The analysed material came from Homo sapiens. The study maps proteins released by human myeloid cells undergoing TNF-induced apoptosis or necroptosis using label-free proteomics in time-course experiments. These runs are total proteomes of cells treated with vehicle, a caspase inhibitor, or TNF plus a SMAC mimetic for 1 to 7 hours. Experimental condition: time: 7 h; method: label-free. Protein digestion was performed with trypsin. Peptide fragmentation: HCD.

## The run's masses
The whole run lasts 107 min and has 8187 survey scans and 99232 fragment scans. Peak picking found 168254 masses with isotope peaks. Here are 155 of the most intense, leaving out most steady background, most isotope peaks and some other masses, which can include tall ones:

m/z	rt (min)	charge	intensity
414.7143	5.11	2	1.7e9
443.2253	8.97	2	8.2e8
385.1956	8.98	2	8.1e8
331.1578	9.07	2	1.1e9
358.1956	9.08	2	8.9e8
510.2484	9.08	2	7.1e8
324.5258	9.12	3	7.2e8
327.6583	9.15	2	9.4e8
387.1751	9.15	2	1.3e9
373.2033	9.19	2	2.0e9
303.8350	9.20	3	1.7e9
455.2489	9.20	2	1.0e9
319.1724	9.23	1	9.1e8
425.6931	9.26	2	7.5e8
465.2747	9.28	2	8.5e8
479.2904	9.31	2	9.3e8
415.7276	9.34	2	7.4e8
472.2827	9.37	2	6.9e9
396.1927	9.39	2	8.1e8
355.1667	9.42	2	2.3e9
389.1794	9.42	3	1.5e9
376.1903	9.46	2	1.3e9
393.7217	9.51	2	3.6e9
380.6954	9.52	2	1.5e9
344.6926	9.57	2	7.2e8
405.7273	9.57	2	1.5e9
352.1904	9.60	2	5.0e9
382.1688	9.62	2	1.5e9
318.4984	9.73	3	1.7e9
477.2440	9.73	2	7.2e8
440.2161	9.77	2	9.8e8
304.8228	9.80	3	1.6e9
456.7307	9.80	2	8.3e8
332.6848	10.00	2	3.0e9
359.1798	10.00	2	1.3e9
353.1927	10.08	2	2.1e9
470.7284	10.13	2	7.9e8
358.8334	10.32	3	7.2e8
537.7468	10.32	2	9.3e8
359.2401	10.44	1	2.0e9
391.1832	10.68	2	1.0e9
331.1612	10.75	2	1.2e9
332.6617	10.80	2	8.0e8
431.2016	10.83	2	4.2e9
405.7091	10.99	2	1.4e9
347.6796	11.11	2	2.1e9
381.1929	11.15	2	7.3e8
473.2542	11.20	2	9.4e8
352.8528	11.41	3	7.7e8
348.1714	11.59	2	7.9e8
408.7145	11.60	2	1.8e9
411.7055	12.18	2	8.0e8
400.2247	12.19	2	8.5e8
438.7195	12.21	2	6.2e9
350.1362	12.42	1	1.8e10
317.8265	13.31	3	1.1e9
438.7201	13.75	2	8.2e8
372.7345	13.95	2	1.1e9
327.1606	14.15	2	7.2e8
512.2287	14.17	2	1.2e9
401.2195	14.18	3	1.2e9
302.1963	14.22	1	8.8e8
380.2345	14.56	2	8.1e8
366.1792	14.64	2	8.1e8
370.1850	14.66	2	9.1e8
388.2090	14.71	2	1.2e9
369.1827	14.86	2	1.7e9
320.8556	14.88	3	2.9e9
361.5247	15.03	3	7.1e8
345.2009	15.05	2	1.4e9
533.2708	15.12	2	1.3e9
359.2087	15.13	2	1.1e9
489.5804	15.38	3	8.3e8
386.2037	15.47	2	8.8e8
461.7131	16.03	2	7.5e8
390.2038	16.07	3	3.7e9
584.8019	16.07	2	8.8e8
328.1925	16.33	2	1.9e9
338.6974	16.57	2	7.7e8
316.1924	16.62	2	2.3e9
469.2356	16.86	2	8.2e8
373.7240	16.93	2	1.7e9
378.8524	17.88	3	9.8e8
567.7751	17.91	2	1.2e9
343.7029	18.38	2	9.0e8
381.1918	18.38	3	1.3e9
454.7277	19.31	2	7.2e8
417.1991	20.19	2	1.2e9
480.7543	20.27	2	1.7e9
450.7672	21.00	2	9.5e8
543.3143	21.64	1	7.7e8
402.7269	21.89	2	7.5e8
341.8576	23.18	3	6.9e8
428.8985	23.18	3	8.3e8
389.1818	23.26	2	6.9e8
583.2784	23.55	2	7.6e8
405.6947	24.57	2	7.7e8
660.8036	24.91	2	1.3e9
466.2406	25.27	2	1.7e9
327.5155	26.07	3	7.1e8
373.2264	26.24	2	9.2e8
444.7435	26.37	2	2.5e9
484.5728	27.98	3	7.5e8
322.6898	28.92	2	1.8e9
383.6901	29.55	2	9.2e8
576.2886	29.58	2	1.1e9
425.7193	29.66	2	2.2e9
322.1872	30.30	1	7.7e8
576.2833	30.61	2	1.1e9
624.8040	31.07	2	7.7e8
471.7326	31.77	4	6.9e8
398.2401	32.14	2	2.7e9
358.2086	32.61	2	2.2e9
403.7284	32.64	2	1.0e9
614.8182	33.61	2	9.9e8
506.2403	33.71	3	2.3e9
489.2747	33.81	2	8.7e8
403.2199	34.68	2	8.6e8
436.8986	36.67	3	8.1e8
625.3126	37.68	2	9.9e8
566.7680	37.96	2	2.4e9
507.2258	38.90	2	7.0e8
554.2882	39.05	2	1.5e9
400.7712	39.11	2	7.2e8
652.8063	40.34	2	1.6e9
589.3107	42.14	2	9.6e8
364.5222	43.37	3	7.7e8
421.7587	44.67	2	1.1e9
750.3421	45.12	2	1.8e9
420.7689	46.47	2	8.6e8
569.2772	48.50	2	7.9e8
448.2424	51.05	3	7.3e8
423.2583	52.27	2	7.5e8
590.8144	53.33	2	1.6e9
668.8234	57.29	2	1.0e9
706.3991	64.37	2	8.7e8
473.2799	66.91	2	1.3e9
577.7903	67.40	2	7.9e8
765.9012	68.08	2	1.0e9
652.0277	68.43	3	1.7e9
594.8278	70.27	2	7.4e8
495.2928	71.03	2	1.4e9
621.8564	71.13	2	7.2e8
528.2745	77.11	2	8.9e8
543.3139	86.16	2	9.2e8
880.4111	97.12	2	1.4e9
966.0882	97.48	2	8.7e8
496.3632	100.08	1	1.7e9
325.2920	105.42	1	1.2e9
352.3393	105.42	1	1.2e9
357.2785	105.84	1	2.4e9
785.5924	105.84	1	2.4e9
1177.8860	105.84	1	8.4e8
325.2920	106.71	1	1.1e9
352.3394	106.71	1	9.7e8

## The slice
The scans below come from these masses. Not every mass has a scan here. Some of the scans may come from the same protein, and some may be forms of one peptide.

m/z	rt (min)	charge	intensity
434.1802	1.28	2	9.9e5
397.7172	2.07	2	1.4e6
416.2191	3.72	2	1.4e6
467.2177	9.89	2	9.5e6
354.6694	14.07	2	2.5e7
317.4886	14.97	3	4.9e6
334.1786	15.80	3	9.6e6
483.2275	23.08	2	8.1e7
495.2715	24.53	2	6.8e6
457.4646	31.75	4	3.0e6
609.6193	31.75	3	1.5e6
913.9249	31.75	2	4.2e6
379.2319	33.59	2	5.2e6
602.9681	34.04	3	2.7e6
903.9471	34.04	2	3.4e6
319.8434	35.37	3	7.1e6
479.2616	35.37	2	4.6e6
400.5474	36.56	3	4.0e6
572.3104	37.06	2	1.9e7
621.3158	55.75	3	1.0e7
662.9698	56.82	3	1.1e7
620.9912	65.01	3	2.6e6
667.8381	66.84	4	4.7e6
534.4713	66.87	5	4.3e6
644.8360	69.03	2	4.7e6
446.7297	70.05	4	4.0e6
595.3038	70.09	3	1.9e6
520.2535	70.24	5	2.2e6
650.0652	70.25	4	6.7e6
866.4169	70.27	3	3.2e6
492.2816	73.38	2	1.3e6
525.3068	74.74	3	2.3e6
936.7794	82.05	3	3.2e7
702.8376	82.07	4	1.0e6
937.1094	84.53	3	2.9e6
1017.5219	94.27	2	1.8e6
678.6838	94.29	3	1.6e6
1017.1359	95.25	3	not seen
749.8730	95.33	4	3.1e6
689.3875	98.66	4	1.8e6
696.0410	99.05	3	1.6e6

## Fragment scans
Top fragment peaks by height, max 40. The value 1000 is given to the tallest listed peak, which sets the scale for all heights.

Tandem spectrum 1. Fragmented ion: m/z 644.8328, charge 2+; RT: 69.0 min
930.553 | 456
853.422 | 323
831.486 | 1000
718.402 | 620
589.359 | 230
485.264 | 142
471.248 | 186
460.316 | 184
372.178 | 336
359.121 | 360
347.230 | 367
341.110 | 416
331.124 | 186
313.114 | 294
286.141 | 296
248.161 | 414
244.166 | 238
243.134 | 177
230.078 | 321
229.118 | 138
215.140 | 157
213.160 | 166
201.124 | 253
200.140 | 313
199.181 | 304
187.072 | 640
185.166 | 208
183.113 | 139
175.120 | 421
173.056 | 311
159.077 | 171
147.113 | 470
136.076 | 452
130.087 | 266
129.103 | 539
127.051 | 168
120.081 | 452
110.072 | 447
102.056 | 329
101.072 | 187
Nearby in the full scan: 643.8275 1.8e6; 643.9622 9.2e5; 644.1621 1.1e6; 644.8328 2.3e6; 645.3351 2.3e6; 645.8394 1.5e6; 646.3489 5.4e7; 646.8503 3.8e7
Labelled peaks: Imm-E 102.056, y(1)-H2O+ 129.103, y(1)-NH3+ 130.087, y(1)+ 147.113, int(GE-CO) 159.077, b(2)+ 173.056, int(VT-H2O) 183.113, int(VL-CO) 185.166, int(GE) 187.072, int(VT) 201.124, int(VL) 213.160, int(LE-CO) 215.140, int(EV) 229.118, b(3)+ 230.078, int(LE) 243.134, y(2)+ 248.161, int(GEV) 286.141, a(4)+ 331.124, b(4)-H2O+ 341.110, y(3)+ 347.230, b(4)+ 359.121, int(LEE) 372.178, y(4)+ 460.316, int(EVLE) 471.248, int(LEEI) 485.264, y(5)+ 589.359, y(6)+ 718.402, y(7)+ 831.486, y(8)+ 930.553
Ranking: {"GDGEVLEEIVTK": 0.99}
Protein: Isoform 2 of ADP-ribosylation factor-like protein 6-interacting protein 4 (ARL6IP4, Q66PJ3-2) (or a close relative)

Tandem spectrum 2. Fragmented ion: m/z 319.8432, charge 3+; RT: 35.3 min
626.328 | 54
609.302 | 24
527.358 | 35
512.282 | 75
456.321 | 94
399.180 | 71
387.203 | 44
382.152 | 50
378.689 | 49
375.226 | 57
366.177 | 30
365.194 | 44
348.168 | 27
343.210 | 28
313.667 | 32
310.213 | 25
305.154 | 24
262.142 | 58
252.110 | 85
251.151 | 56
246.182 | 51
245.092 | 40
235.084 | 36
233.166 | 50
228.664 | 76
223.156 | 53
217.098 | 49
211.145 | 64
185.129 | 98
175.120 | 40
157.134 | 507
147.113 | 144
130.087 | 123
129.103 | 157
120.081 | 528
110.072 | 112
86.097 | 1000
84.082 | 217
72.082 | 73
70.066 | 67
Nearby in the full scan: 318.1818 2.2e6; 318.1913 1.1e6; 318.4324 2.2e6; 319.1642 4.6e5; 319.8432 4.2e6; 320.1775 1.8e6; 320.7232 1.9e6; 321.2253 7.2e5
Labelled peaks: Imm-K-NH3 84.082, Imm-L/I 86.097, Imm-H 110.072, Imm-F 120.081, y(1)-H2O+ 129.103, y(1)-NH3+ 130.087, y(1)+ 147.113, a(2)+ 157.134, b(2)+ 185.129, int(HI-CO) 223.156, int(HI) 251.151, int(NH) 252.110, y(2)+ 262.142, y(5)-NH3++ 305.154, y(5)++ 313.667, int(NHI) 365.194, int(HID) 366.177, y(3)+ 375.226, y(6)-NH3++ 378.689, y(6)++ 387.203, int(FNH) 399.180, y(4)+ 512.282, y(5)-NH3+ 609.302, y(5)+ 626.328
Ranking: {"ALFNHIDK": 0.99}
Protein: RNA polymerase II-associated protein 3 (RPAP3, Q9H6T3)

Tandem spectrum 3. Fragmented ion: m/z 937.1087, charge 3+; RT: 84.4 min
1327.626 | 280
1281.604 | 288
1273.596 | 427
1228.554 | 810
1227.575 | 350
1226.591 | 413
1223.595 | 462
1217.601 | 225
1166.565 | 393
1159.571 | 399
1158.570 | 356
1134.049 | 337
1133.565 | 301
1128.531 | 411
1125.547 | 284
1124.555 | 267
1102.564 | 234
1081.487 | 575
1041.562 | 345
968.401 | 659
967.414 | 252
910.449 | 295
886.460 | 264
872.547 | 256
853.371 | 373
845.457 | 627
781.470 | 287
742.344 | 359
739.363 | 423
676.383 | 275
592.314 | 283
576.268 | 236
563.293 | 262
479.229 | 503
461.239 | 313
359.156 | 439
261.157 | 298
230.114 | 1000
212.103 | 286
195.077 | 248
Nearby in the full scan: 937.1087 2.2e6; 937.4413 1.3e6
Labelled peaks: b(2)-H2O+ 212.103, b(2)+ 230.114, y(2)+ 261.157, b(3)+ 359.156, y(4)+ 461.239, y(5)+ 576.268, y(7)+ 853.371, y(8)+ 968.401, y(9)+ 1081.487, y(10)+ 1228.554, y(22)-H2O++ 1281.604, y(11)+ 1327.626
Ranking: {"TQEPTQQHFSVAQVFLN[Deamidated]NYDAENK": 0.90}
Protein: Myeloblastin (PRTN3, P24158)

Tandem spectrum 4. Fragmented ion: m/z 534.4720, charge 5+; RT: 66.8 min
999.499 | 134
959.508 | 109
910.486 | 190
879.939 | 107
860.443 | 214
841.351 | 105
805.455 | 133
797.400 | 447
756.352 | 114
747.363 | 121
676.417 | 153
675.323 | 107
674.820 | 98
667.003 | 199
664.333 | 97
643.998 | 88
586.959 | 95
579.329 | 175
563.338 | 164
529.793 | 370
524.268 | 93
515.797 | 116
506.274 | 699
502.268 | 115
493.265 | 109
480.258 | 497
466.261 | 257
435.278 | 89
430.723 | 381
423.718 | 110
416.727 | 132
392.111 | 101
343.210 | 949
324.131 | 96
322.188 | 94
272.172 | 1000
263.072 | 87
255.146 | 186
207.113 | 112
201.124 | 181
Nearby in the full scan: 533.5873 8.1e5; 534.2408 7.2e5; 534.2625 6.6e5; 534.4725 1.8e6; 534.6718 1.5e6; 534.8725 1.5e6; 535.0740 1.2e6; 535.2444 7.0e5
Labelled peaks: int(IS) 201.124, y(2)-NH3+ 255.146, y(2)+ 272.172, int(GEH) 324.131, y(3)+ 343.210, b(8)++ 430.723, b(9)++ 480.258, y(4)+ 506.274, y(9)++ 524.268, b(10)++ 529.793, b(11)++ 579.329, b(16)+++ 586.959, y(12)++ 674.820, y(12)++ isotope 675.323, y(13)++ 756.352, y(7)+ 797.400, b(8)+ 860.443, b(16)++ 879.939, y(8)+ 910.486, b(9)+ 959.508, b(19)-H2O++ 999.499
Ranking: {"LGISNHTHVVVYDGEHLGSFYAPR": 0.90}
Protein: Thiosulfate sulfurtransferase (TST, Q16762)

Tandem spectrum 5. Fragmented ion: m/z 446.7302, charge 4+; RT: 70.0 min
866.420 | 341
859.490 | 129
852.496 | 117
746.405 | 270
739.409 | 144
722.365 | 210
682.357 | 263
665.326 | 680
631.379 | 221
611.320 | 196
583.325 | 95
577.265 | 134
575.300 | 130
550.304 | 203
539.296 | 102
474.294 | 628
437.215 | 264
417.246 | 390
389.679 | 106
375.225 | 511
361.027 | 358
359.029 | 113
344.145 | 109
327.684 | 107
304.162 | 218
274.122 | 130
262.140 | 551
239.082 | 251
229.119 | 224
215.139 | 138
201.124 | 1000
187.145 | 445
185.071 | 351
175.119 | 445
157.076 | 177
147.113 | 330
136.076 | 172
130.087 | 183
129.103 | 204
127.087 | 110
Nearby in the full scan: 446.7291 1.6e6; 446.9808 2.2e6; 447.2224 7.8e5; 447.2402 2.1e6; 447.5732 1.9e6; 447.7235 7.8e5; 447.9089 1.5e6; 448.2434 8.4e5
Labelled peaks: y(1)+ 175.119, y(2)+ 304.162, y(3)+ 417.246, b(10)++ 577.265, y(5)+ 631.379, y(6)+ 746.405, y(7)+ 859.490
Ranking: {"FDLHTSSHLDTLLER": 0.90}
Protein: Serine/threonine-protein phosphatase 6 regulatory subunit 1 (PPP6R1, Q9UPN7)

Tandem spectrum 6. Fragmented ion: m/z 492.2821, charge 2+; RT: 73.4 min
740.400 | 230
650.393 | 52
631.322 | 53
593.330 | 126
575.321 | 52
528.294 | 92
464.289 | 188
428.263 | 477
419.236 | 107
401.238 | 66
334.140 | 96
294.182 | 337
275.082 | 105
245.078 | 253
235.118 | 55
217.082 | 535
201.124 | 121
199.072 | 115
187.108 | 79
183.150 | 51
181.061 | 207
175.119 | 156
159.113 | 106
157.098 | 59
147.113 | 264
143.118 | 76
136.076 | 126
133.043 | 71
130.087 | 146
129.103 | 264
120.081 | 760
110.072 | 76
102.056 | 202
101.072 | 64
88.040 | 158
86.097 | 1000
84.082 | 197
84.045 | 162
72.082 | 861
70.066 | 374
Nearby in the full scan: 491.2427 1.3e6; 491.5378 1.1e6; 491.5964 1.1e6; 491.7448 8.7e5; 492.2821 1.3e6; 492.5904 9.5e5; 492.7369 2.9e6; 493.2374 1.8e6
Labelled peaks: Imm-V 72.082, Imm-K-NH3 84.082, Imm-F 120.081, y(1)-H2O+ 129.103, y(1)-NH3+ 130.087, y(1)+ 147.113, a(2)+ 159.113, b(2)+ 187.108, y(2)+ 294.182, y(6)+ 650.393
Ranking: {"VSFSAVVFK": 0.98}
Protein: Fermitin family homolog 1 (FERMT1, Q9BQL6)

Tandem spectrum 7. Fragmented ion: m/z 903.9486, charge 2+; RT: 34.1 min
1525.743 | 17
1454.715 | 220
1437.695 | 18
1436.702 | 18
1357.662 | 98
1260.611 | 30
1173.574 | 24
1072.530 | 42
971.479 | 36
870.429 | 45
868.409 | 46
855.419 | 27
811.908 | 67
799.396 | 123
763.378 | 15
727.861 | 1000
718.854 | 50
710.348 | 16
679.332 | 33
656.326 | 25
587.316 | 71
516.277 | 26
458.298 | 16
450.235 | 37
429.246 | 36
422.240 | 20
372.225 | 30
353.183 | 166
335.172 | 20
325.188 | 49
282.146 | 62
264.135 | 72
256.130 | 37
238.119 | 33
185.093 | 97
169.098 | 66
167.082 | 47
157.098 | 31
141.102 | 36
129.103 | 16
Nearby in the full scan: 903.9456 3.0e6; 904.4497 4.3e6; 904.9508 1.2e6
Labelled peaks: y(1)-H2O+ 129.103, int(PA-CO) 141.102, a(2)+ 157.098, b(2)-H2O+ 167.082, int(PA) 169.098, b(2)+ 185.093, int(SPA-H2O) 238.119, int(SPA) 256.130, b(3)-H2O+ 264.135, b(3)+ 282.146, a(4)+ 325.188, b(4)-H2O+ 335.172, b(4)+ 353.183, y(3)+ 372.225, a(5)+ 422.240, y(4)+ 429.246, b(5)+ 450.235, y(5)+ 516.277, y(6)+ 587.316, y(14)++ 679.332, y(15)-H2O++ 718.854, y(15)++ 727.861, y(16)++ 763.378, y(8)+ 799.396, y(17)++ 811.908, y(18)++ 855.419, y(9)+ 870.429, y(10)+ 971.479, y(11)+ 1072.530, y(12)+ 1173.574, y(13)+ 1260.611, y(14)+ 1357.662, y(15)-H2O+ 1436.702, y(15)-NH3+ 1437.695, y(15)+ 1454.715, y(16)+ 1525.743
Ranking: {"PSPAPPSTTTAPDASGPQK": 0.99}
Protein: Peroxisomal biogenesis factor 19 (PEX19, P40855)

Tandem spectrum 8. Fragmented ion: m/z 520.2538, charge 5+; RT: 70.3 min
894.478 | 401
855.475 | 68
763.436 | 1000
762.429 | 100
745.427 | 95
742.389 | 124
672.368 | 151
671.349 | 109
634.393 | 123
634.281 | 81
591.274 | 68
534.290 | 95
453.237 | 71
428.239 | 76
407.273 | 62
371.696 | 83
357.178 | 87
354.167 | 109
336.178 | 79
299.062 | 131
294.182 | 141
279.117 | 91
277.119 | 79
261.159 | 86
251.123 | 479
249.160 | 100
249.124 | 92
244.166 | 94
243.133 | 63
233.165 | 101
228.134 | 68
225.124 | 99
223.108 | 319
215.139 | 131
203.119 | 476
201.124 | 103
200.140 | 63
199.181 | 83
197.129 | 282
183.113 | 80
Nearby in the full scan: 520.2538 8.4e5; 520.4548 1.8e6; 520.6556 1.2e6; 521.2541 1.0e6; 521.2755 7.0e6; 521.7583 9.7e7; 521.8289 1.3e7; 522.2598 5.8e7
Labelled peaks: a(2)+ 215.139, b(2)-H2O+ 225.124, b(2)+ 243.133, y(6)++ 336.178, b(3)-H2O+ 354.167, y(7)++ 371.696, y(8)++ 428.239, b(4)-H2O+ 453.237, y(5)+ 534.290, y(17)+++ 634.281, y(6)+ 671.349, y(7)+ 742.389, y(8)+ 855.475
Ranking: {"ELEVLLM[Oxidation]CNKSYCAEIAHNVSSK": 0.90}
Protein: Large ribosomal subunit protein eL32 (RPL32, P62910)

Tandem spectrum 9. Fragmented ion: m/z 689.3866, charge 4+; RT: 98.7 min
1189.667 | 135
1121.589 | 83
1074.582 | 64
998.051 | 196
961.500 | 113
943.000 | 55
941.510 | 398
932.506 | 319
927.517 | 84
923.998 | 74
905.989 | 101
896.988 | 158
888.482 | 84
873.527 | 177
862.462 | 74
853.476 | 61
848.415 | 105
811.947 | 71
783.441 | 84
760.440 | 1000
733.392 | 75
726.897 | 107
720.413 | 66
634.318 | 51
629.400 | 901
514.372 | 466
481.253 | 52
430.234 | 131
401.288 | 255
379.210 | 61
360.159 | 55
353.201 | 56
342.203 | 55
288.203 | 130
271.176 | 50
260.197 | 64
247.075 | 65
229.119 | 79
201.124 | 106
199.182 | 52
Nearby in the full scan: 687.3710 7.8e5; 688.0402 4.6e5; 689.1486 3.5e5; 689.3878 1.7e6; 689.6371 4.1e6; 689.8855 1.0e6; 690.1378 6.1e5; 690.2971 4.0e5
Labelled peaks: int(DL-CO) 201.124, int(DL) 229.119, int(MD) 247.075, y(2)-NH3+ 271.176, y(2)+ 288.203, int(DLL) 342.203, int(IMD) 360.159, int(LQH) 379.210, y(3)+ 401.288, b(8)++ 481.253, y(4)+ 514.372, y(5)+ 629.400, b(5)+ 634.318, y(13)++ 720.413, b(12)++ 726.897, b(6)+ 733.392, y(6)+ 760.440, b(13)++ 783.441, b(14)++ 811.947, b(7)+ 848.415, b(15)-H2O++ 853.476, y(7)+ 873.527, b(16)-H2O++ 896.988, b(16)++ 905.989, b(17)-H2O++ 932.506, b(17)++ 941.510, b(8)+ 961.500, b(18)++ 998.051, b(9)+ 1074.582, y(11)+ 1189.667
Ranking: {"KKDDFVDLLLQHIGTSAIMDLLLR": 0.99}
Protein: Serine/threonine-protein phosphatase 6 regulatory subunit 1 (PPP6R1, Q9UPN7)

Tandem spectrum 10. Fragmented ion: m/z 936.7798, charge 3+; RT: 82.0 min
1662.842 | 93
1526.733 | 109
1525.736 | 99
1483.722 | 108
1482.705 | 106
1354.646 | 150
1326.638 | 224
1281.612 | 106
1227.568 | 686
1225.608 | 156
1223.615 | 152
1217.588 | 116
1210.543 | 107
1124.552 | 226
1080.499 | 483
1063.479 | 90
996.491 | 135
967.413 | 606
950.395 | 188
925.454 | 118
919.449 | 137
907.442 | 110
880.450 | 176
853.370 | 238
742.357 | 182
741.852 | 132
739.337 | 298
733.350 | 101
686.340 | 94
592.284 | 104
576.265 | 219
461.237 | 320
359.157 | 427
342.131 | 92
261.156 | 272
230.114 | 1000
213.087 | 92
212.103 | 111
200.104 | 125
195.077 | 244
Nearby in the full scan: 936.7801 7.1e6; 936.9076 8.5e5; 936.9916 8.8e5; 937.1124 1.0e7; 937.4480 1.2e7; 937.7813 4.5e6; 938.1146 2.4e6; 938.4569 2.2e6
Relative to scan 3, this peptide measures about 0.99 Da lighter. Shared peaks include that scan's b(2)+, b(3)+, y(2)+, y(4)+, y(5)+ and y(7)+. Shifted by that mass: that scan's y(8)+ to 967.413, y(9)+ to 1080.499, y(10)+ to 1227.568, y(11)+ to 1326.638.
Labelled peaks: int(AQ) 200.104, b(2)-H2O+ 212.103, b(2)-NH3+ 213.087, b(2)+ 230.114, y(2)+ 261.156, b(3)-NH3+ 342.131, b(3)+ 359.157, y(4)+ 461.237, y(5)+ 576.265, int(PTQQH) 592.284, b(13)-NH3++ 733.350, y(6)+ 739.337, b(13)++ 741.852, b(13)++ isotope 742.357, y(7)+ 853.370, y(8)-NH3+ 950.395, y(8)+ 967.413, y(9)-NH3+ 1063.479, y(9)+ 1080.499, y(10)-NH3+ 1210.543, y(21)++ 1225.608, y(10)+ 1227.568, y(22)-NH3++ 1281.612, y(11)+ 1326.638, b(12)+ 1354.646, b(13)+ 1482.705, y(13)+ 1525.736, y(13)+ isotope 1526.733
Ranking: {"TQEPTQQHFSVAQVFLNNYDAENK": 0.99}
Protein: Myeloblastin (PRTN3, P24158)

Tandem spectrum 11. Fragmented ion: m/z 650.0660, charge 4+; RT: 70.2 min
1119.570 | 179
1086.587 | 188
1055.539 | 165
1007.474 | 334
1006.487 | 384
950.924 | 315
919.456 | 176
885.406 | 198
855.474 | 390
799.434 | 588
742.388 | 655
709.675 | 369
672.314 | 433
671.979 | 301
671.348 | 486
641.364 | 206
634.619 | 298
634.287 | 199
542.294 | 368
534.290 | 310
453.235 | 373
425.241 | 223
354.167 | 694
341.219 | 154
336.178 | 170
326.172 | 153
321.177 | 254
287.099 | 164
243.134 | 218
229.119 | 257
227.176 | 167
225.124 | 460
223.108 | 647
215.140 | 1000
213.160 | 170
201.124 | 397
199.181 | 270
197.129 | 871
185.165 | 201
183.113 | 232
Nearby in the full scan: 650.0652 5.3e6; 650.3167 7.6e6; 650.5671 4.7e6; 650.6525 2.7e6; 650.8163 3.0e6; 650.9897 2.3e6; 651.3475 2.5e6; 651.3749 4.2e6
Same neutral mass as scan 8, at another charge and at about the same time. Recurring here: scan 8's b(2)+, y(5)+, y(6)+, y(6)++, y(7)+, y(8)+ and y(17)+++.
Labelled peaks: int(VL-CO) 185.165, int(LL-CO) 199.181, int(EV-CO) 201.124, int(VL) 213.160, a(2)+ 215.140, b(2)-H2O+ 225.124, int(LL) 227.176, int(EV) 229.119, b(2)+ 243.134, y(3)+ 321.177, y(6)++ 336.178, b(3)-H2O+ 354.167, b(4)-H2O+ 453.235, y(5)+ 534.290, y(17)+++ 634.287, y(17)+++ isotope 634.619, y(6)+ 671.348, y(18)+++ 671.979, y(18)+++ isotope 672.314, y(19)+++ 709.675, y(7)+ 742.388, y(8)+ 855.474, y(17)++ 950.924, y(18)++ 1007.474, y(10)+ 1055.539
Ranking: {"ELEVLLM[Oxidation]CNKSYCAEIAHNVSSK": 0.90}
Protein: Large ribosomal subunit protein eL32 (RPL32, P62910)

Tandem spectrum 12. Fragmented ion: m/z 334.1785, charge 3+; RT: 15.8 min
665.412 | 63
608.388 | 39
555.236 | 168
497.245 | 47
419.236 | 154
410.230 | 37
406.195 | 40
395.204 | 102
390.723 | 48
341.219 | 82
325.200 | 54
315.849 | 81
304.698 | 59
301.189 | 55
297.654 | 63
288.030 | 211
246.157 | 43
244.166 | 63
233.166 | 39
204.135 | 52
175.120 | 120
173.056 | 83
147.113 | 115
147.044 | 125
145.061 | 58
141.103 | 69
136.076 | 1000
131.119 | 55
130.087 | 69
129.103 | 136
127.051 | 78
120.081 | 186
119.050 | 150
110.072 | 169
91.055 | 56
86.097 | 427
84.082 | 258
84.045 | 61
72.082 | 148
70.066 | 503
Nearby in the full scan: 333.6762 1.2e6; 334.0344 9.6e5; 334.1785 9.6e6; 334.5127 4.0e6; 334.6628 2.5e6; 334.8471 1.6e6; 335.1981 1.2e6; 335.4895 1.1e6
Labelled peaks: Imm-P 70.066, Imm-E-H2O 84.045, Imm-K-NH3 84.082, Imm-H 110.072, y(1)-H2O+ 129.103, y(1)-NH3+ 130.087, a(2)+ 141.103, y(1)+ 147.113, y(2)+ 204.135, y(3)+ 301.189
Ranking: {"APPEAPHPGK": 0.65}
Protein: AF4/FMR2 family member 1 (AFF1, P51825), if the peptide is right

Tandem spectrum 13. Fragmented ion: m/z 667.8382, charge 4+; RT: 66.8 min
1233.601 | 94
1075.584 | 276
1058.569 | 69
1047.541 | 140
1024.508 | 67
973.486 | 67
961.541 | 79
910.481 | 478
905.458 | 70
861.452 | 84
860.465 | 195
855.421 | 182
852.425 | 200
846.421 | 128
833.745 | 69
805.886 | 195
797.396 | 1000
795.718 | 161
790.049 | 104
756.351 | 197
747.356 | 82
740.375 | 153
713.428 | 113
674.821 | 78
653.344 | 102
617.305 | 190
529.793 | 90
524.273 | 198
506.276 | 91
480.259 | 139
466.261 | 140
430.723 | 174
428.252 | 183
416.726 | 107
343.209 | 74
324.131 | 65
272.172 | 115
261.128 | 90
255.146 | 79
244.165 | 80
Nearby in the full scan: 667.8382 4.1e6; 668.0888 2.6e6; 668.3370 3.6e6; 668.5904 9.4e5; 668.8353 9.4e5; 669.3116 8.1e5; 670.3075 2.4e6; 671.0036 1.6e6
The same neutral mass as scan 4, at another charge and at about the same time. The peaks in common include that scan's y(2)+, y(3)+, y(4)+, y(7)+, y(8)+, y(9)++, y(12)++ and y(13)++.
Labelled peaks: y(2)-NH3+ 255.146, y(2)+ 272.172, int(GEH) 324.131, y(3)+ 343.209, b(8)++ 430.723, b(9)++ 480.259, y(4)+ 506.276, y(9)++ 524.273, b(10)++ 529.793, y(11)++ 617.305, y(5)+ 653.344, y(12)++ 674.821, y(6)+ 740.375, y(13)++ 756.351, y(21)+++ 795.718, y(7)+ 797.396, y(14)++ 805.886, y(15)-H2O++ 846.421, y(23)+++ 852.425, y(15)++ 855.421, y(8)+ 910.481, y(17)++ 973.486, y(9)+ 1047.541, b(10)+ 1058.569, y(11)+ 1233.601
Ranking: {"LGISNHTHVVVYDGEHLGSFYAPR": 0.99}
Protein: Thiosulfate sulfurtransferase (TST, Q16762)

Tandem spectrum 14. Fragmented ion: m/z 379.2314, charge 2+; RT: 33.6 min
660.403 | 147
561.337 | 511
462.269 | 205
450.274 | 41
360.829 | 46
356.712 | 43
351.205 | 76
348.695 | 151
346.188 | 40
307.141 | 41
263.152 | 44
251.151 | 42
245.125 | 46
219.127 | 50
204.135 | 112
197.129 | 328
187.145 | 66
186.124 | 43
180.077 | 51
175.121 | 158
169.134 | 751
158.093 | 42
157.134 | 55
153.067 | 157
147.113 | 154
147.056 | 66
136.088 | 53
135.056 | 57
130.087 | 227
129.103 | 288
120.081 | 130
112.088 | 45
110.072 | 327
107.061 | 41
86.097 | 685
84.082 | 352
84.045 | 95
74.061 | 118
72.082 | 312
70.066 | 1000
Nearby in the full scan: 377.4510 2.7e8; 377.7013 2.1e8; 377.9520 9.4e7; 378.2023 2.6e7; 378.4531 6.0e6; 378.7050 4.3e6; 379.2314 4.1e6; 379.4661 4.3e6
Labelled peaks: Imm-P 70.066, Imm-V 72.082, Imm-L/I 86.097, Imm-R-NH3 112.088, y(1)-NH3+ 158.093, a(2)+ 169.134, y(1)+ 175.121, b(2)+ 197.129, y(2)-NH3+ 245.125, y(4)+ 462.269, y(5)+ 561.337, y(6)+ 660.403
Ranking: {"PVVSISR": 0.95}
Protein: Conserved oligomeric Golgi complex subunit 2 (COG2, Q14746)

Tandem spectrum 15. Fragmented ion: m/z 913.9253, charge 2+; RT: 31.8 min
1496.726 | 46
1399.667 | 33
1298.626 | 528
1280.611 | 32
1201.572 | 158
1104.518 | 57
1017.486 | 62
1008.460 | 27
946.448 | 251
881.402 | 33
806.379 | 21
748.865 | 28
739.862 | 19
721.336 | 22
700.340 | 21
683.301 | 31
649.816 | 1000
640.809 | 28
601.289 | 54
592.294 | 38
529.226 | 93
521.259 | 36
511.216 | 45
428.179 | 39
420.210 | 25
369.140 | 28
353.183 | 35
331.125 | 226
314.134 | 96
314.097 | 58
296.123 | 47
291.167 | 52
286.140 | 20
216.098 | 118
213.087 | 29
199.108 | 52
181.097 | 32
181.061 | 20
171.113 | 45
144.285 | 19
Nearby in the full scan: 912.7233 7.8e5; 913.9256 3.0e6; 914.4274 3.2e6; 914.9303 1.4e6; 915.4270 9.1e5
Labelled peaks: int(PT-CO) 171.113, int(PT-H2O) 181.097, int(PT) 199.108, int(DP) 213.087, b(2)+ 216.098, y(3)+ 291.167, int(DPT-H2O) 296.123, b(3)-NH3+ 314.097, int(DPT) 314.134, b(3)+ 331.125, int(PPSA) 353.183, y(4)+ 420.210, b(4)+ 428.179, b(5)-H2O+ 511.216, y(5)+ 521.259, b(5)+ 529.226, y(6)+ 592.294, y(12)++ 601.289, y(13)-H2O++ 640.809, y(13)++ 649.816, y(14)++ 700.340, y(7)+ 721.336, y(15)-H2O++ 739.862, y(15)++ 748.865, y(16)++ 806.379, b(9)+ 881.402, y(9)+ 946.448, y(10)+ 1017.486, y(11)+ 1104.518, y(12)+ 1201.572, y(13)-H2O+ 1280.611, y(13)+ 1298.626, y(14)+ 1399.667, y(15)+ 1496.726
Ranking: {"SQDPTPPSAPQEATEGSK": 0.99}
Protein: Serine/threonine-protein phosphatase 6 regulatory subunit 1 (PPP6R1, Q9UPN7)

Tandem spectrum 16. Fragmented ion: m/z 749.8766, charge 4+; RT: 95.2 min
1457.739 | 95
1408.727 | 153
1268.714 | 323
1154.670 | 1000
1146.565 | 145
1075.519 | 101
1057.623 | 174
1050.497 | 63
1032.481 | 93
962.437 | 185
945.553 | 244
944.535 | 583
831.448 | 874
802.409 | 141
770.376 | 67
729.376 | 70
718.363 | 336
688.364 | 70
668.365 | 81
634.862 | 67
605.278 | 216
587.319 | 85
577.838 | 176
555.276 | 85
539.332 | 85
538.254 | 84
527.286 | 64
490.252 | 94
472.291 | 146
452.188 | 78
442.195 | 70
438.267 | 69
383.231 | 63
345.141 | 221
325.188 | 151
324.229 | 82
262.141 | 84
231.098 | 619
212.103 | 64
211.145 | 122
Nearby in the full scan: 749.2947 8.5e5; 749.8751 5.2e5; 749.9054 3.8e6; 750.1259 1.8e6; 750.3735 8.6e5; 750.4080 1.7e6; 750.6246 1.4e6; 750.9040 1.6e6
Labelled peaks: b(4)+ 452.188, y(4)+ 472.291, y(9)++ 538.254, y(5)+ 587.319, y(6)+ 688.364, y(13)++ 729.376, b(14)++ 770.376, y(7)+ 802.409, y(8)+ 962.437, b(10)-H2O+ 1032.481, b(10)+ 1050.497, y(9)+ 1075.519, y(10)+ 1146.565, y(13)+ 1457.739
Ranking: {"ADHQPLTEASYVNLPTIALC[Carbamidomethyl]NTDSPLR": 0.90}
Protein: Small ribosomal subunit protein uS2 (RPSA, P08865) (or a close relative)
Further peaks fit a co-eluting peptide: TENPLILIDEVDK (2+), giving b(2)+ 231.098, y(2)+ 262.141, b(3)+ 345.141, b(4)+ 442.195, y(4)+ 490.252, b(5)+ 555.276, y(5)+ 605.278, b(6)+ 668.365, y(6)+ 718.363, y(7)+ 831.448, y(8)+ 944.535, y(9)+ 1057.623, y(10)+ 1154.670, y(11)+ 1268.714

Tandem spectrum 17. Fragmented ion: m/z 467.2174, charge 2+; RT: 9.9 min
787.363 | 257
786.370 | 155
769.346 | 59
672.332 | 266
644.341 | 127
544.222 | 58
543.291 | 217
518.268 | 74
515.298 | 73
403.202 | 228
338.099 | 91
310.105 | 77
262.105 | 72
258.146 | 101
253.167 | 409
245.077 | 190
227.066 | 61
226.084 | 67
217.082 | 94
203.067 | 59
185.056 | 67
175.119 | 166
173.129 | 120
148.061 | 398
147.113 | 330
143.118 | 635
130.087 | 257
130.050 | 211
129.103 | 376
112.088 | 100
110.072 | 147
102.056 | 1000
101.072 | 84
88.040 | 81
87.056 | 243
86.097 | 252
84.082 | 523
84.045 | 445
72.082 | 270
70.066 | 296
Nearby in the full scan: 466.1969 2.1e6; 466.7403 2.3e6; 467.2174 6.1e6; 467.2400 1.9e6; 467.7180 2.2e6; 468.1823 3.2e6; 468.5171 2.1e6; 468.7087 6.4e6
Labelled peaks: no assignments
Ranking: none found

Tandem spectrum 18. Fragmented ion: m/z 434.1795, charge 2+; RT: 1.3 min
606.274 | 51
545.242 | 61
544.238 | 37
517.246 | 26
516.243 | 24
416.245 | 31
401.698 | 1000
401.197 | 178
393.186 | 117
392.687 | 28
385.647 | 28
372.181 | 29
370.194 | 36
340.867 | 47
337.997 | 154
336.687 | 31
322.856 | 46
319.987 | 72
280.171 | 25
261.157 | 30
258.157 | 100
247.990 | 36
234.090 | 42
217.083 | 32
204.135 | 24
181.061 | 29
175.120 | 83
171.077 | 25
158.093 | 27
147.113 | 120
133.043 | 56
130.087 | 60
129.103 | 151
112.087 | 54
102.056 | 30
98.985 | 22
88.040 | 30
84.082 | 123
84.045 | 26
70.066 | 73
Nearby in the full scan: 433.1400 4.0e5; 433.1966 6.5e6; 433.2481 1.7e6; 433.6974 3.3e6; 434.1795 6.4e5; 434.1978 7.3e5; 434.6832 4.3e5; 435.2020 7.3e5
Labelled peaks: Imm-E-H2O 84.045, Imm-K-NH3 84.082, Imm-D 88.040, Imm-E 102.056, y(1)-H2O+ 129.103, y(1)-NH3+ 130.087, a(1)+ 133.043, y(1)+ 147.113, a(2)+ 234.090, y(2)+ 261.157, y(3)-H2O+ 372.181, y(5)+ 606.274
Ranking: {"C[Carbamidomethyl]TTDENK": 0.90}
Protein: H/ACA ribonucleoprotein complex subunit 1 (GAR1, Q9NY12)

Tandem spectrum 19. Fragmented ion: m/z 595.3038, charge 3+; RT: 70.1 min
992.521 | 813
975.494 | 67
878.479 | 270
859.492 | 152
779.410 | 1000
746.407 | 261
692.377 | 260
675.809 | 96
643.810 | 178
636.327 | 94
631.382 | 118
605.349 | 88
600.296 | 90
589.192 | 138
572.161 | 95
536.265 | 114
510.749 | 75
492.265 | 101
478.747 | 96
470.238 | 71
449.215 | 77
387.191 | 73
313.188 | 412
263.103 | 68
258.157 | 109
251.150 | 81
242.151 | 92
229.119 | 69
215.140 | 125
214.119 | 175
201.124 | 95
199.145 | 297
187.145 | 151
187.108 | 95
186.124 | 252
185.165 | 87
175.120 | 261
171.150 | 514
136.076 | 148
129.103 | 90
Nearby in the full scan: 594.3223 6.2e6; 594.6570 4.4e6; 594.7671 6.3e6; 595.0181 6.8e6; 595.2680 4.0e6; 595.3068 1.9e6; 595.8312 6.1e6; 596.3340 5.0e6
Same neutral mass as scan 5, in a different charge state and at about the same time. Recurring here: scan 5's y(1)+, y(5)+, y(6)+ and y(7)+.
Labelled peaks: y(1)+ 175.120, b(2)+ 263.103, b(9)-H2O++ 510.749, y(5)+ 631.382, y(6)+ 746.407, y(7)+ 859.492
Ranking: {"FDLHTSSHLDTLLER": 0.90}
Protein: Serine/threonine-protein phosphatase 6 regulatory subunit 1 (PPP6R1, Q9UPN7)
Further peaks fit a co-eluting peptide: VVNVSSIMSVR (2+), giving b(2)+ 199.145, b(3)+ 313.188, y(5)+ 605.349, y(6)+ 692.377, y(7)+ 779.410, y(8)+ 878.479, y(9)+ 992.521

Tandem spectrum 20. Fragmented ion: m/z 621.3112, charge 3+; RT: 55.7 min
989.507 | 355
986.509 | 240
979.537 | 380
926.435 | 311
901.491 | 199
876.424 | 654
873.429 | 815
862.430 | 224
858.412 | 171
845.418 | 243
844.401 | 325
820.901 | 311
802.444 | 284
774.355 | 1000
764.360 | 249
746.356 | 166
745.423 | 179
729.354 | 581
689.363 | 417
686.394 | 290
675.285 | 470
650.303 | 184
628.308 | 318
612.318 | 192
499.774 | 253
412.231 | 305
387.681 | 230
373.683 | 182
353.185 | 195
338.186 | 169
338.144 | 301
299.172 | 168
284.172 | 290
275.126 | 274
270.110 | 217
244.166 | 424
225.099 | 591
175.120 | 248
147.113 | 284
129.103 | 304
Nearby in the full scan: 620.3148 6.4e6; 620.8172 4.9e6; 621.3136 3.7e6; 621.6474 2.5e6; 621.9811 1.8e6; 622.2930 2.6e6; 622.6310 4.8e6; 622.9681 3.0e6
Labelled peaks: y(1)-H2O+ 129.103, y(1)+ 147.113, b(2)+ 275.126, y(2)+ 284.172, b(6)++ 338.144, y(3)-NH3+ 338.186, b(7)++ 387.681, y(4)+ 412.231, y(6)+ 628.308, b(6)+ 675.285, y(7)+ 729.354, a(7)+ 746.356, b(7)+ 774.355, b(16)++ 858.412, b(8)+ 873.429, y(8)+ 876.424, b(9)+ 986.509, y(9)+ 989.507
Ranking: {"HHLGDDVVLFTTDGAHK": 0.99}
Protein: Beta-galactosidase (GLB1, P16278)

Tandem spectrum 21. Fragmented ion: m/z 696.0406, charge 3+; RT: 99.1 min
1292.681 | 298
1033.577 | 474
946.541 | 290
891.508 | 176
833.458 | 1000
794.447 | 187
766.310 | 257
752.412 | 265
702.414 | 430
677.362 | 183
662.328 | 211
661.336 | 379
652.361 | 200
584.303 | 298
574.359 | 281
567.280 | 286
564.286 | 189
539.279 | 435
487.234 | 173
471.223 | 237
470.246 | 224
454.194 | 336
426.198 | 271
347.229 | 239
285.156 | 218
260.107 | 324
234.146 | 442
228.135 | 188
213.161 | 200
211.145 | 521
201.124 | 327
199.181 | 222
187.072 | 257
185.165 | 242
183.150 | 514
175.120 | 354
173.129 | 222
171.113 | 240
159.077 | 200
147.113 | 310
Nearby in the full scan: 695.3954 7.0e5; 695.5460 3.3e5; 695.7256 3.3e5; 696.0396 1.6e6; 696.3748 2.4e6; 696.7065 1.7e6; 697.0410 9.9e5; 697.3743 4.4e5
Labelled peaks: y(1)+ 147.113, a(2)+ 159.077, int(SI-CO) 173.129, int(LP-CO) 183.150, b(2)+ 187.072, int(SI) 201.124, int(LP) 211.145, int(NI) 228.135, y(2)+ 234.146, int(MQ) 260.107, int(GNI) 285.156, y(3)+ 347.229, b(5)-NH3+ 454.194, int(PIMQ) 470.246, b(5)+ 471.223, int(IMQN) 487.234, b(6)-NH3+ 567.280, y(5)+ 574.359, b(6)+ 584.303, y(6)+ 702.414, b(8)+ 794.447, y(7)+ 833.458, y(8)+ 946.541, y(9)+ 1033.577, y(11)+ 1292.681
Ranking: {"GEGNILPIMQSIMQNLLSK": 0.99}
Protein: Peroxisomal biogenesis factor 19 (PEX19, P40855)

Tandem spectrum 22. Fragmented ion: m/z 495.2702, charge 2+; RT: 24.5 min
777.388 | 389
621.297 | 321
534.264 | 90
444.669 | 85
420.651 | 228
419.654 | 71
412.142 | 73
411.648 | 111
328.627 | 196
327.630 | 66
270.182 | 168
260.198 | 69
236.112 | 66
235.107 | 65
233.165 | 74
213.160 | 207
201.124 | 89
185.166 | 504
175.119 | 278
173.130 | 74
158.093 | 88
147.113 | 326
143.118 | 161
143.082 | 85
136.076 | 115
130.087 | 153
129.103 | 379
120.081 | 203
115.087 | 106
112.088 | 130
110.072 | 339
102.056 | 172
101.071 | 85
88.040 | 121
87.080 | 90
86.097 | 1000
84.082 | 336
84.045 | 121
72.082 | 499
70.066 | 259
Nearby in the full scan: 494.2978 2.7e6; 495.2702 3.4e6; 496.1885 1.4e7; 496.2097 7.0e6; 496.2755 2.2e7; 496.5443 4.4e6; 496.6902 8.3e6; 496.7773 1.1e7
Labelled peaks: Imm-V 72.082, Imm-Q-NH3 84.045, Imm-L/I 86.097, Imm-Q 101.071, Imm-R-NH3 112.088, y(1)-NH3+ 158.093, y(1)+ 175.119, a(2)+ 185.166, b(2)+ 213.160, b(3)+ 270.182, y(5)+ 534.264, y(6)+ 621.297, y(8)+ 777.388
Ranking: {"VLGVSGSQSR": 0.99}
Protein: Cytosolic phospholipase A2 (PLA2G4A, P47712)

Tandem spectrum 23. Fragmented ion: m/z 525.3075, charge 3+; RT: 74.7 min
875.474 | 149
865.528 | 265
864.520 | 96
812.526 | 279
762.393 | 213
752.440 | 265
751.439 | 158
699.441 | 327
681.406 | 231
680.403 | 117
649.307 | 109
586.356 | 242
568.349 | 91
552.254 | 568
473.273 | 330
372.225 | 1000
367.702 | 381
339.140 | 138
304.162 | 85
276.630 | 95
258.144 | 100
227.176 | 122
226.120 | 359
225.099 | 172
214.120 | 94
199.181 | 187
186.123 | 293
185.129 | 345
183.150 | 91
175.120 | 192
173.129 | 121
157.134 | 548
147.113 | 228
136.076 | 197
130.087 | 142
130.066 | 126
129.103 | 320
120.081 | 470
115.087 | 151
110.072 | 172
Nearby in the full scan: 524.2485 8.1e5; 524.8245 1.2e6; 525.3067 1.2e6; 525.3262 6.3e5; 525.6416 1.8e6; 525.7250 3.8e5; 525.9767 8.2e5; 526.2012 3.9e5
Labelled peaks: Imm-H 110.072, y(1)-H2O+ 129.103, y(1)-NH3+ 130.087, y(1)+ 147.113, a(2)+ 186.123, int(LL-CO) 199.181, b(2)+ 214.120, int(SH) 225.099, int(PQ) 226.120, int(LL) 227.176, y(2)-NH3+ 258.144, b(5)++ 276.630, int(SHN) 339.140, y(3)+ 372.225, y(4)+ 473.273, b(5)+ 552.254, y(5)-H2O+ 568.349, y(5)+ 586.356, b(6)+ 649.307, y(6)+ 699.441, b(7)+ 762.393, y(7)+ 812.526, b(8)+ 875.474
Ranking: {"NVSHNPLLLLTPQK": 0.99}
Protein: Cytosolic phospholipase A2 (PLA2G4A, P47712)

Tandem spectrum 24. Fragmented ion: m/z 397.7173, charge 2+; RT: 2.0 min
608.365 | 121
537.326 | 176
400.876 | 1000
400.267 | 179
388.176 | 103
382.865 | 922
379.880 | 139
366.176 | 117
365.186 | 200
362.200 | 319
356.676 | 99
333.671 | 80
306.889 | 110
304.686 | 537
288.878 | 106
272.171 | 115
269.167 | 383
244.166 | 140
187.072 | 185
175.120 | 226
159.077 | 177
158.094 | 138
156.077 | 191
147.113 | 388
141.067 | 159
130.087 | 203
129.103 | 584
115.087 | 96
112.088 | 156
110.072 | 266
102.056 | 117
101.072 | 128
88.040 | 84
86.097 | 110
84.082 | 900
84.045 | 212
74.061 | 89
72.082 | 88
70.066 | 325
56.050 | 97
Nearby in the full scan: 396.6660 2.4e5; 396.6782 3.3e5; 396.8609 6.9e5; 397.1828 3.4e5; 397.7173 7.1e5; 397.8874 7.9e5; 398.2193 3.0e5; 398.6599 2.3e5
Labelled peaks: Imm-P 70.066, Imm-K-NH3 84.082, Imm-D 88.040, Imm-H 110.072, Imm-R-NH3 112.088, y(1)-H2O+ 129.103, y(1)-NH3+ 130.087, y(1)+ 147.113, a(2)+ 159.077, b(2)+ 187.072, y(2)+ 244.166, y(4)++ 269.167, y(5)++ 304.686, y(6)++ 362.200, y(3)+ 400.267, y(4)+ 537.326, y(5)+ 608.365
Ranking: {"ADAHRPK": 0.99}
Protein: Serine/arginine-rich splicing factor 5 (SRSF5, Q13243)

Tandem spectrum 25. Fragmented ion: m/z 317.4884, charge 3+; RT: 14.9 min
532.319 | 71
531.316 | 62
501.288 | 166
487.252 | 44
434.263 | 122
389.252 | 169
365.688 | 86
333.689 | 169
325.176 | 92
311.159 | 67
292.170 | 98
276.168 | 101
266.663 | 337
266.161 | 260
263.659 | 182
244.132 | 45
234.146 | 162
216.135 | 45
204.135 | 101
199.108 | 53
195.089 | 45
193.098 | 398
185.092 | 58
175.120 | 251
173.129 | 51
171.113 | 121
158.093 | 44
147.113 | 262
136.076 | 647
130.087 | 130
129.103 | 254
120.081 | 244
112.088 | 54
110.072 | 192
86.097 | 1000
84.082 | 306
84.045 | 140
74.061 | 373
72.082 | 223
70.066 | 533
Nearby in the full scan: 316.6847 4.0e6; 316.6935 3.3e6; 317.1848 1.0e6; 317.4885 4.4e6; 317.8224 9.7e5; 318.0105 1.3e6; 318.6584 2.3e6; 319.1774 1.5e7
Labelled peaks: Imm-T 74.061, Imm-L/I 86.097, Imm-H 110.072, Imm-R-NH3 112.088, Imm-Y 136.076, y(1)-NH3+ 158.093, y(1)+ 175.120, a(2)+ 193.098, int(GH) 195.089, y(4)++ 263.659, y(2)+ 276.168, y(5)++ 292.170, y(6)-CH4SO++ 333.689, y(6)++ 365.688, y(3)+ 389.252
Ranking: {"GYM[Oxidation]GHLTR": 0.99}
Protein: Serine/threonine-protein phosphatase 6 regulatory subunit 1 (PPP6R1, Q9UPN7) (or a close relative)

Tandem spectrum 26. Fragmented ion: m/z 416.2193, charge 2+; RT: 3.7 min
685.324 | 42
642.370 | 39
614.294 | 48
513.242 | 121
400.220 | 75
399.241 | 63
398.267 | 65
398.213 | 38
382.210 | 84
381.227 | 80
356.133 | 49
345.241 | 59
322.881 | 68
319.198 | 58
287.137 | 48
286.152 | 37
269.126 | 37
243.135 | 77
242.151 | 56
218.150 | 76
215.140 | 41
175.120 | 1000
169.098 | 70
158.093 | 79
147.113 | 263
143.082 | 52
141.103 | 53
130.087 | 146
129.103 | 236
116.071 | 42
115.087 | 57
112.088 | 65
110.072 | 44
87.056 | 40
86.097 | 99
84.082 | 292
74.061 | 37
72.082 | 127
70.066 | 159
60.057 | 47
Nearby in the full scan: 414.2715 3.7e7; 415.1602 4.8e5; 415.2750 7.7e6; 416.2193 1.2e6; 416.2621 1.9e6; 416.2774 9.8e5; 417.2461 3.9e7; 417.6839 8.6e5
Labelled peaks: no assignments
Ranking: no confident match

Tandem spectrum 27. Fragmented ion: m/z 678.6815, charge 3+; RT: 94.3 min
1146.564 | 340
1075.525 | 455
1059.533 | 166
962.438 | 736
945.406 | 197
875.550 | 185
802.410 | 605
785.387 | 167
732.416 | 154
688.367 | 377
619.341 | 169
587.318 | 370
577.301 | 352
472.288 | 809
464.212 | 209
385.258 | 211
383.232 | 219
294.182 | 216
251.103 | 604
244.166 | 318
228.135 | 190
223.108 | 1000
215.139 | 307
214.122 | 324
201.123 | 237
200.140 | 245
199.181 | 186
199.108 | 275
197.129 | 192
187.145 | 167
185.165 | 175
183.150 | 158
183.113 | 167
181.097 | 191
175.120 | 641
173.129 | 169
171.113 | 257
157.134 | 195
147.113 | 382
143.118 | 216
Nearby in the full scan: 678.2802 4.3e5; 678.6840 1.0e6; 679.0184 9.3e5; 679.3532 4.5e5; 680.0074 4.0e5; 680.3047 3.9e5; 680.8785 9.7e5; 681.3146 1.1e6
Against scan 16, the neutral mass is about 962.45 Da lighter. The peaks in common include scan 16's y(4)+, y(5)+, y(6)+, y(7)+, y(8)+, y(9)+ and y(10)+.
Labelled peaks: int(PT-CO) 171.113, y(1)+ 175.120, int(PT-H2O) 181.097, int(TI-CO) 187.145, int(TI-H2O) 197.129, int(PT) 199.108, int(VN) 214.122, int(TI) 215.139, a(2)+ 223.108, y(4)-NH3++ 228.135, b(2)+ 251.103, int(PTIA) 383.232, y(3)+ 385.258, b(4)+ 464.212, y(4)+ 472.288, b(5)+ 577.301, y(5)+ 587.318, y(6)+ 688.367, y(7)-NH3+ 785.387, y(7)+ 802.410, y(8)-NH3+ 945.406, y(8)+ 962.438, y(9)+ 1075.525, y(10)+ 1146.564
Ranking: {"SYVNLPTIALC[Carbamidomethyl]NTDSPLR": 0.99}
Protein: Small ribosomal subunit protein uS2 (RPSA, P08865) (or a close relative)

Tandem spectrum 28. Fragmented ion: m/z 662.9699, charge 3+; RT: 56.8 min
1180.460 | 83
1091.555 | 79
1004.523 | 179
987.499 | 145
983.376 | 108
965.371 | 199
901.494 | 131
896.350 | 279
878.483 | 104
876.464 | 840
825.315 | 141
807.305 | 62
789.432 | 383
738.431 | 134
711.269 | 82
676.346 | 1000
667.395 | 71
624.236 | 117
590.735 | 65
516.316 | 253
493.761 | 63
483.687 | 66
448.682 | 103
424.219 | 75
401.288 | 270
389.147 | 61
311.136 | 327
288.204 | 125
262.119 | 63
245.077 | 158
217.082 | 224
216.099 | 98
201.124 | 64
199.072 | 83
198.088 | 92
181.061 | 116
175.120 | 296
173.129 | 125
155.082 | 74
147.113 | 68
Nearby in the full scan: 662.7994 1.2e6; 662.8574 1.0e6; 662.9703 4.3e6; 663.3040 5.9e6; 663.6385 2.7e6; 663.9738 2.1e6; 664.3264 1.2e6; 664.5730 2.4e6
Labelled peaks: int(SL-CO) 173.129, y(1)+ 175.120, int(SQ-H2O) 198.088, int(SL) 201.124, int(SQ) 216.099, a(2)+ 217.082, b(2)+ 245.077, y(2)+ 288.204, int(LC[Carbamidomethyl]D) 389.147, y(3)+ 401.288, b(8)++ 448.682, b(9)-NH3++ 483.687, y(8)-H2O++ 493.761, y(4)+ 516.316, b(11)-H2O++ 590.735, b(5)+ 624.236, y(5)+ 676.346, b(6)+ 711.269, y(6)+ 789.432, b(7)-H2O+ 807.305, b(7)+ 825.315, y(7)+ 876.464, b(8)+ 896.350, b(9)-H2O+ 965.371, b(9)+ 983.376, y(8)-NH3+ 987.499, y(8)+ 1004.523, y(9)+ 1091.555, b(11)-H2O+ 1180.460
Ranking: {"DENQHSNASQSLC[Carbamidomethyl]DIIR": 0.99}
Protein: Serine/threonine-protein phosphatase 6 regulatory subunit 1 (PPP6R1, Q9UPN7)

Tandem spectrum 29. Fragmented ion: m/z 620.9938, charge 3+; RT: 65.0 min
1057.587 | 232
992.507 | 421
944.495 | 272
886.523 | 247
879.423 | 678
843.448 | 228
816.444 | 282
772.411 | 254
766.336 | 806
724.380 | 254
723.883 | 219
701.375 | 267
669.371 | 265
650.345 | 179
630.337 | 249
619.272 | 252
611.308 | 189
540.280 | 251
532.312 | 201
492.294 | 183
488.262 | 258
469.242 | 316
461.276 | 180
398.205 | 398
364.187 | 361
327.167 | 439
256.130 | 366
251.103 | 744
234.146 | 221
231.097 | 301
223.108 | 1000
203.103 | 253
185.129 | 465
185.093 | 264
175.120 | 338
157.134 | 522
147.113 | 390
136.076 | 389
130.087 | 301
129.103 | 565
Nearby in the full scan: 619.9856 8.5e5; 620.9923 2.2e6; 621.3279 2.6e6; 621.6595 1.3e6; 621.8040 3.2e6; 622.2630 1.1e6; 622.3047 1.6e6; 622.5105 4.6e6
Labelled peaks: y(1)-H2O+ 129.103, y(1)-NH3+ 130.087, y(1)+ 147.113, a(2)+ 157.134, b(2)+ 185.129, y(2)+ 234.146, y(4)+ 461.276, y(5)+ 532.312, y(11)++ 650.345, y(6)+ 669.371, y(12)++ 723.883, y(12)++ isotope 724.380, y(7)+ 816.444, y(8)+ 944.495, y(9)+ 1057.587
Ranking: {"IATEFNQLQFHAVQSK": 0.99}
Protein: Conserved oligomeric Golgi complex subunit 2 (COG2, Q14746)

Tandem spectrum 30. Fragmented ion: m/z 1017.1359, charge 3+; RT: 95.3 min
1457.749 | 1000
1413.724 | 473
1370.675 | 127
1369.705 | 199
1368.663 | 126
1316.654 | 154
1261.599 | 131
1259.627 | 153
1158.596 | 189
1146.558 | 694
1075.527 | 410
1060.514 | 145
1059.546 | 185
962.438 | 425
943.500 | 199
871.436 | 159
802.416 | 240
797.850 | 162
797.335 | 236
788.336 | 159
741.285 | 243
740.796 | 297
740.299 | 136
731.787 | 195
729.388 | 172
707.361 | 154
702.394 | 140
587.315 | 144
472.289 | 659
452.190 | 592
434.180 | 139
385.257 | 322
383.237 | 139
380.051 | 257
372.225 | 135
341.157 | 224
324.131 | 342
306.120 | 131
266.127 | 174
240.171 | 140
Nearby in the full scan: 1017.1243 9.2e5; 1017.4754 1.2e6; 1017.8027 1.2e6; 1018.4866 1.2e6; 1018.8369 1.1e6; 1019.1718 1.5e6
Labelled peaks: int(HQ) 266.127, b(3)-H2O+ 306.120, b(3)+ 324.131, y(3)+ 385.257, b(4)-H2O+ 434.180, b(4)+ 452.190, y(4)+ 472.289, y(5)+ 587.315, b(13)-NH3++ 731.787, b(13)++ 740.299, y(7)+ 802.416, y(8)+ 962.438, y(9)+ 1075.527, y(10)+ 1146.558, y(13)+ 1457.749
Ranking: {"ADHQPLTEASYVNLPTIALC[Carbamidomethyl]NTDSPLR, carrying an iron(III) ion in place of three protons (+52.911 Da) at an undetermined site": 0.40}
Protein: Small ribosomal subunit protein uS2 (RPSA, P08865) (or a close relative), if the peptide is right

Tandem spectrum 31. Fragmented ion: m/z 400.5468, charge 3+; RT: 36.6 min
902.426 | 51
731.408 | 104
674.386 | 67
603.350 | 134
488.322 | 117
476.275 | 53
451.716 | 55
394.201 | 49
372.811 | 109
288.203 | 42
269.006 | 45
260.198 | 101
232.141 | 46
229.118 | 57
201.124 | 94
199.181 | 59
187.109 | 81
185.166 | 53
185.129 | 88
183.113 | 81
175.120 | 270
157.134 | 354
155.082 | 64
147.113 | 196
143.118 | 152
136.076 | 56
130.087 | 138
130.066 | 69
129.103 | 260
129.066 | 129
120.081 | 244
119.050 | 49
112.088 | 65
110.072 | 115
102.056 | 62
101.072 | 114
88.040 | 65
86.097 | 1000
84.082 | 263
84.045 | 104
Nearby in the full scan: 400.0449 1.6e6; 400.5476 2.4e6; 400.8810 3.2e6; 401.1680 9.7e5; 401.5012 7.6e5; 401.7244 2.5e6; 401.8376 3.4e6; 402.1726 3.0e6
Labelled peaks: Imm-E-H2O 84.045, Imm-K-NH3 84.082, Imm-L/I 86.097, Imm-D 88.040, Imm-E 102.056, Imm-H 110.072, y(1)-H2O+ 129.103, y(1)-NH3+ 130.087, y(1)+ 147.113, a(2)+ 157.134, b(2)+ 185.129, int(LD-CO) 201.124, int(LD) 229.118, y(2)+ 260.198, y(7)++ 394.201, y(8)++ 451.716, y(4)+ 476.275, y(8)+ 902.426
Ranking: {"ALLDSSHSELK": 0.99}
Protein: Protein PML (PML, P29590)

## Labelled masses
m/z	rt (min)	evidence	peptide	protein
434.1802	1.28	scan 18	C[Carbamidomethyl]TTDENK	GAR1
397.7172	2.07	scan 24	ADAHRPK	SRSF5
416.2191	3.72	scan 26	not assigned	-
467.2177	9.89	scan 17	not assigned	-
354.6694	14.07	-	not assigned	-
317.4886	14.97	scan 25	GYM[Oxidation]GHLTR	PPP6R1 (or a close relative)
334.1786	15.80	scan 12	APPEAPHPGK (uncertain)	AFF1, if the peptide is right
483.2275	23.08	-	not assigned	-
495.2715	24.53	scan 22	VLGVSGSQSR	PLA2G4A
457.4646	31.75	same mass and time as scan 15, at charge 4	SQDPTPPSAPQEATEGSK	PPP6R1
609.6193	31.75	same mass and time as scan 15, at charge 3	SQDPTPPSAPQEATEGSK	PPP6R1
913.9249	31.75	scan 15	SQDPTPPSAPQEATEGSK	PPP6R1
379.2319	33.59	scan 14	PVVSISR	COG2
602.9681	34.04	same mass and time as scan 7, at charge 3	PSPAPPSTTTAPDASGPQK	PEX19
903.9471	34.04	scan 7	PSPAPPSTTTAPDASGPQK	PEX19
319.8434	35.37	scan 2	ALFNHIDK	RPAP3
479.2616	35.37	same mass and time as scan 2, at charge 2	ALFNHIDK	RPAP3
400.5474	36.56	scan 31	ALLDSSHSELK	PML
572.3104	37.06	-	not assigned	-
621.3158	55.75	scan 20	HHLGDDVVLFTTDGAHK	GLB1
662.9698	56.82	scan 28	DENQHSNASQSLC[Carbamidomethyl]DIIR	PPP6R1
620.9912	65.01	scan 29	IATEFNQLQFHAVQSK	COG2
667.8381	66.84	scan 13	LGISNHTHVVVYDGEHLGSFYAPR	TST
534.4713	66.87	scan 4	LGISNHTHVVVYDGEHLGSFYAPR	TST
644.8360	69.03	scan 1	GDGEVLEEIVTK	ARL6IP4 (or a close relative)
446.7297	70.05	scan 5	FDLHTSSHLDTLLER	PPP6R1
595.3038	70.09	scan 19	FDLHTSSHLDTLLER	PPP6R1
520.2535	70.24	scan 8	ELEVLLM[Oxidation]CNKSYCAEIAHNVSSK	RPL32
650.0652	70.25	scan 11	ELEVLLM[Oxidation]CNKSYCAEIAHNVSSK	RPL32
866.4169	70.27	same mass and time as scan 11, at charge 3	ELEVLLM[Oxidation]CNKSYCAEIAHNVSSK	RPL32
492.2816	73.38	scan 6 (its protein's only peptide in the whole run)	VSFSAVVFK	FERMT1 (rests on one peptide)
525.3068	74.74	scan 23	NVSHNPLLLLTPQK	PLA2G4A
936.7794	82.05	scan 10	TQEPTQQHFSVAQVFLNNYDAENK	PRTN3
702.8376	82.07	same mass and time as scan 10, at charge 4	TQEPTQQHFSVAQVFLNNYDAENK	PRTN3
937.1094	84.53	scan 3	TQEPTQQHFSVAQVFLN[Deamidated]NYDAENK	PRTN3
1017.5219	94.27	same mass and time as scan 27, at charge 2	SYVNLPTIALC[Carbamidomethyl]NTDSPLR	RPSA (or a close relative)
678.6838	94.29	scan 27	SYVNLPTIALC[Carbamidomethyl]NTDSPLR	RPSA (or a close relative)
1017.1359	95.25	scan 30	ADHQPLTEASYVNLPTIALC[Carbamidomethyl]NTDSPLR plus an iron(III) ion in place of three protons (+52.911 Da), site not determined (only a guess)	RPSA (or a close relative), if the peptide is right
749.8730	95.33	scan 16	ADHQPLTEASYVNLPTIALC[Carbamidomethyl]NTDSPLR	RPSA (or a close relative)
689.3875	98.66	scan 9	KKDDFVDLLLQHIGTSAIMDLLLR	PPP6R1
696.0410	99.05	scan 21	GEGNILPIMQSIMQNLLSK	PEX19

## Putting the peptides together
- Scans 5, 9, 15, 19, 25 and 28: 5 peptides of Serine/threonine-protein phosphatase 6 regulatory subunit 1 (PPP6R1, Q9UPN7). These scans cover residues 5-19, 145-168, 204-220, 462-469 and 770-787 of its 881 residues. 1 of the peptides could also come from a close relative.
- Scans 7 and 21: 2 peptides of Peroxisomal biogenesis factor 19 (PEX19, P40855). These scans cover residues 34-52 and 167-185 of its 299 residues.
- Scans 14 and 29: 2 peptides of Conserved oligomeric Golgi complex subunit 2 (COG2, Q14746). These scans cover residues 173-188 and 504-510 of its 738 residues.
- Scans 16 and 27: 2 peptides of Small ribosomal subunit protein uS2 (RPSA, P08865). These scans cover residues 129-155 of its 295 residues. Each could also come from a close relative. Scan 30 may belong here too.
- Scans 22 and 23: 2 peptides of Cytosolic phospholipase A2 (PLA2G4A, P47712). These scans cover residues 258-271 and 404-413 of its 749 residues.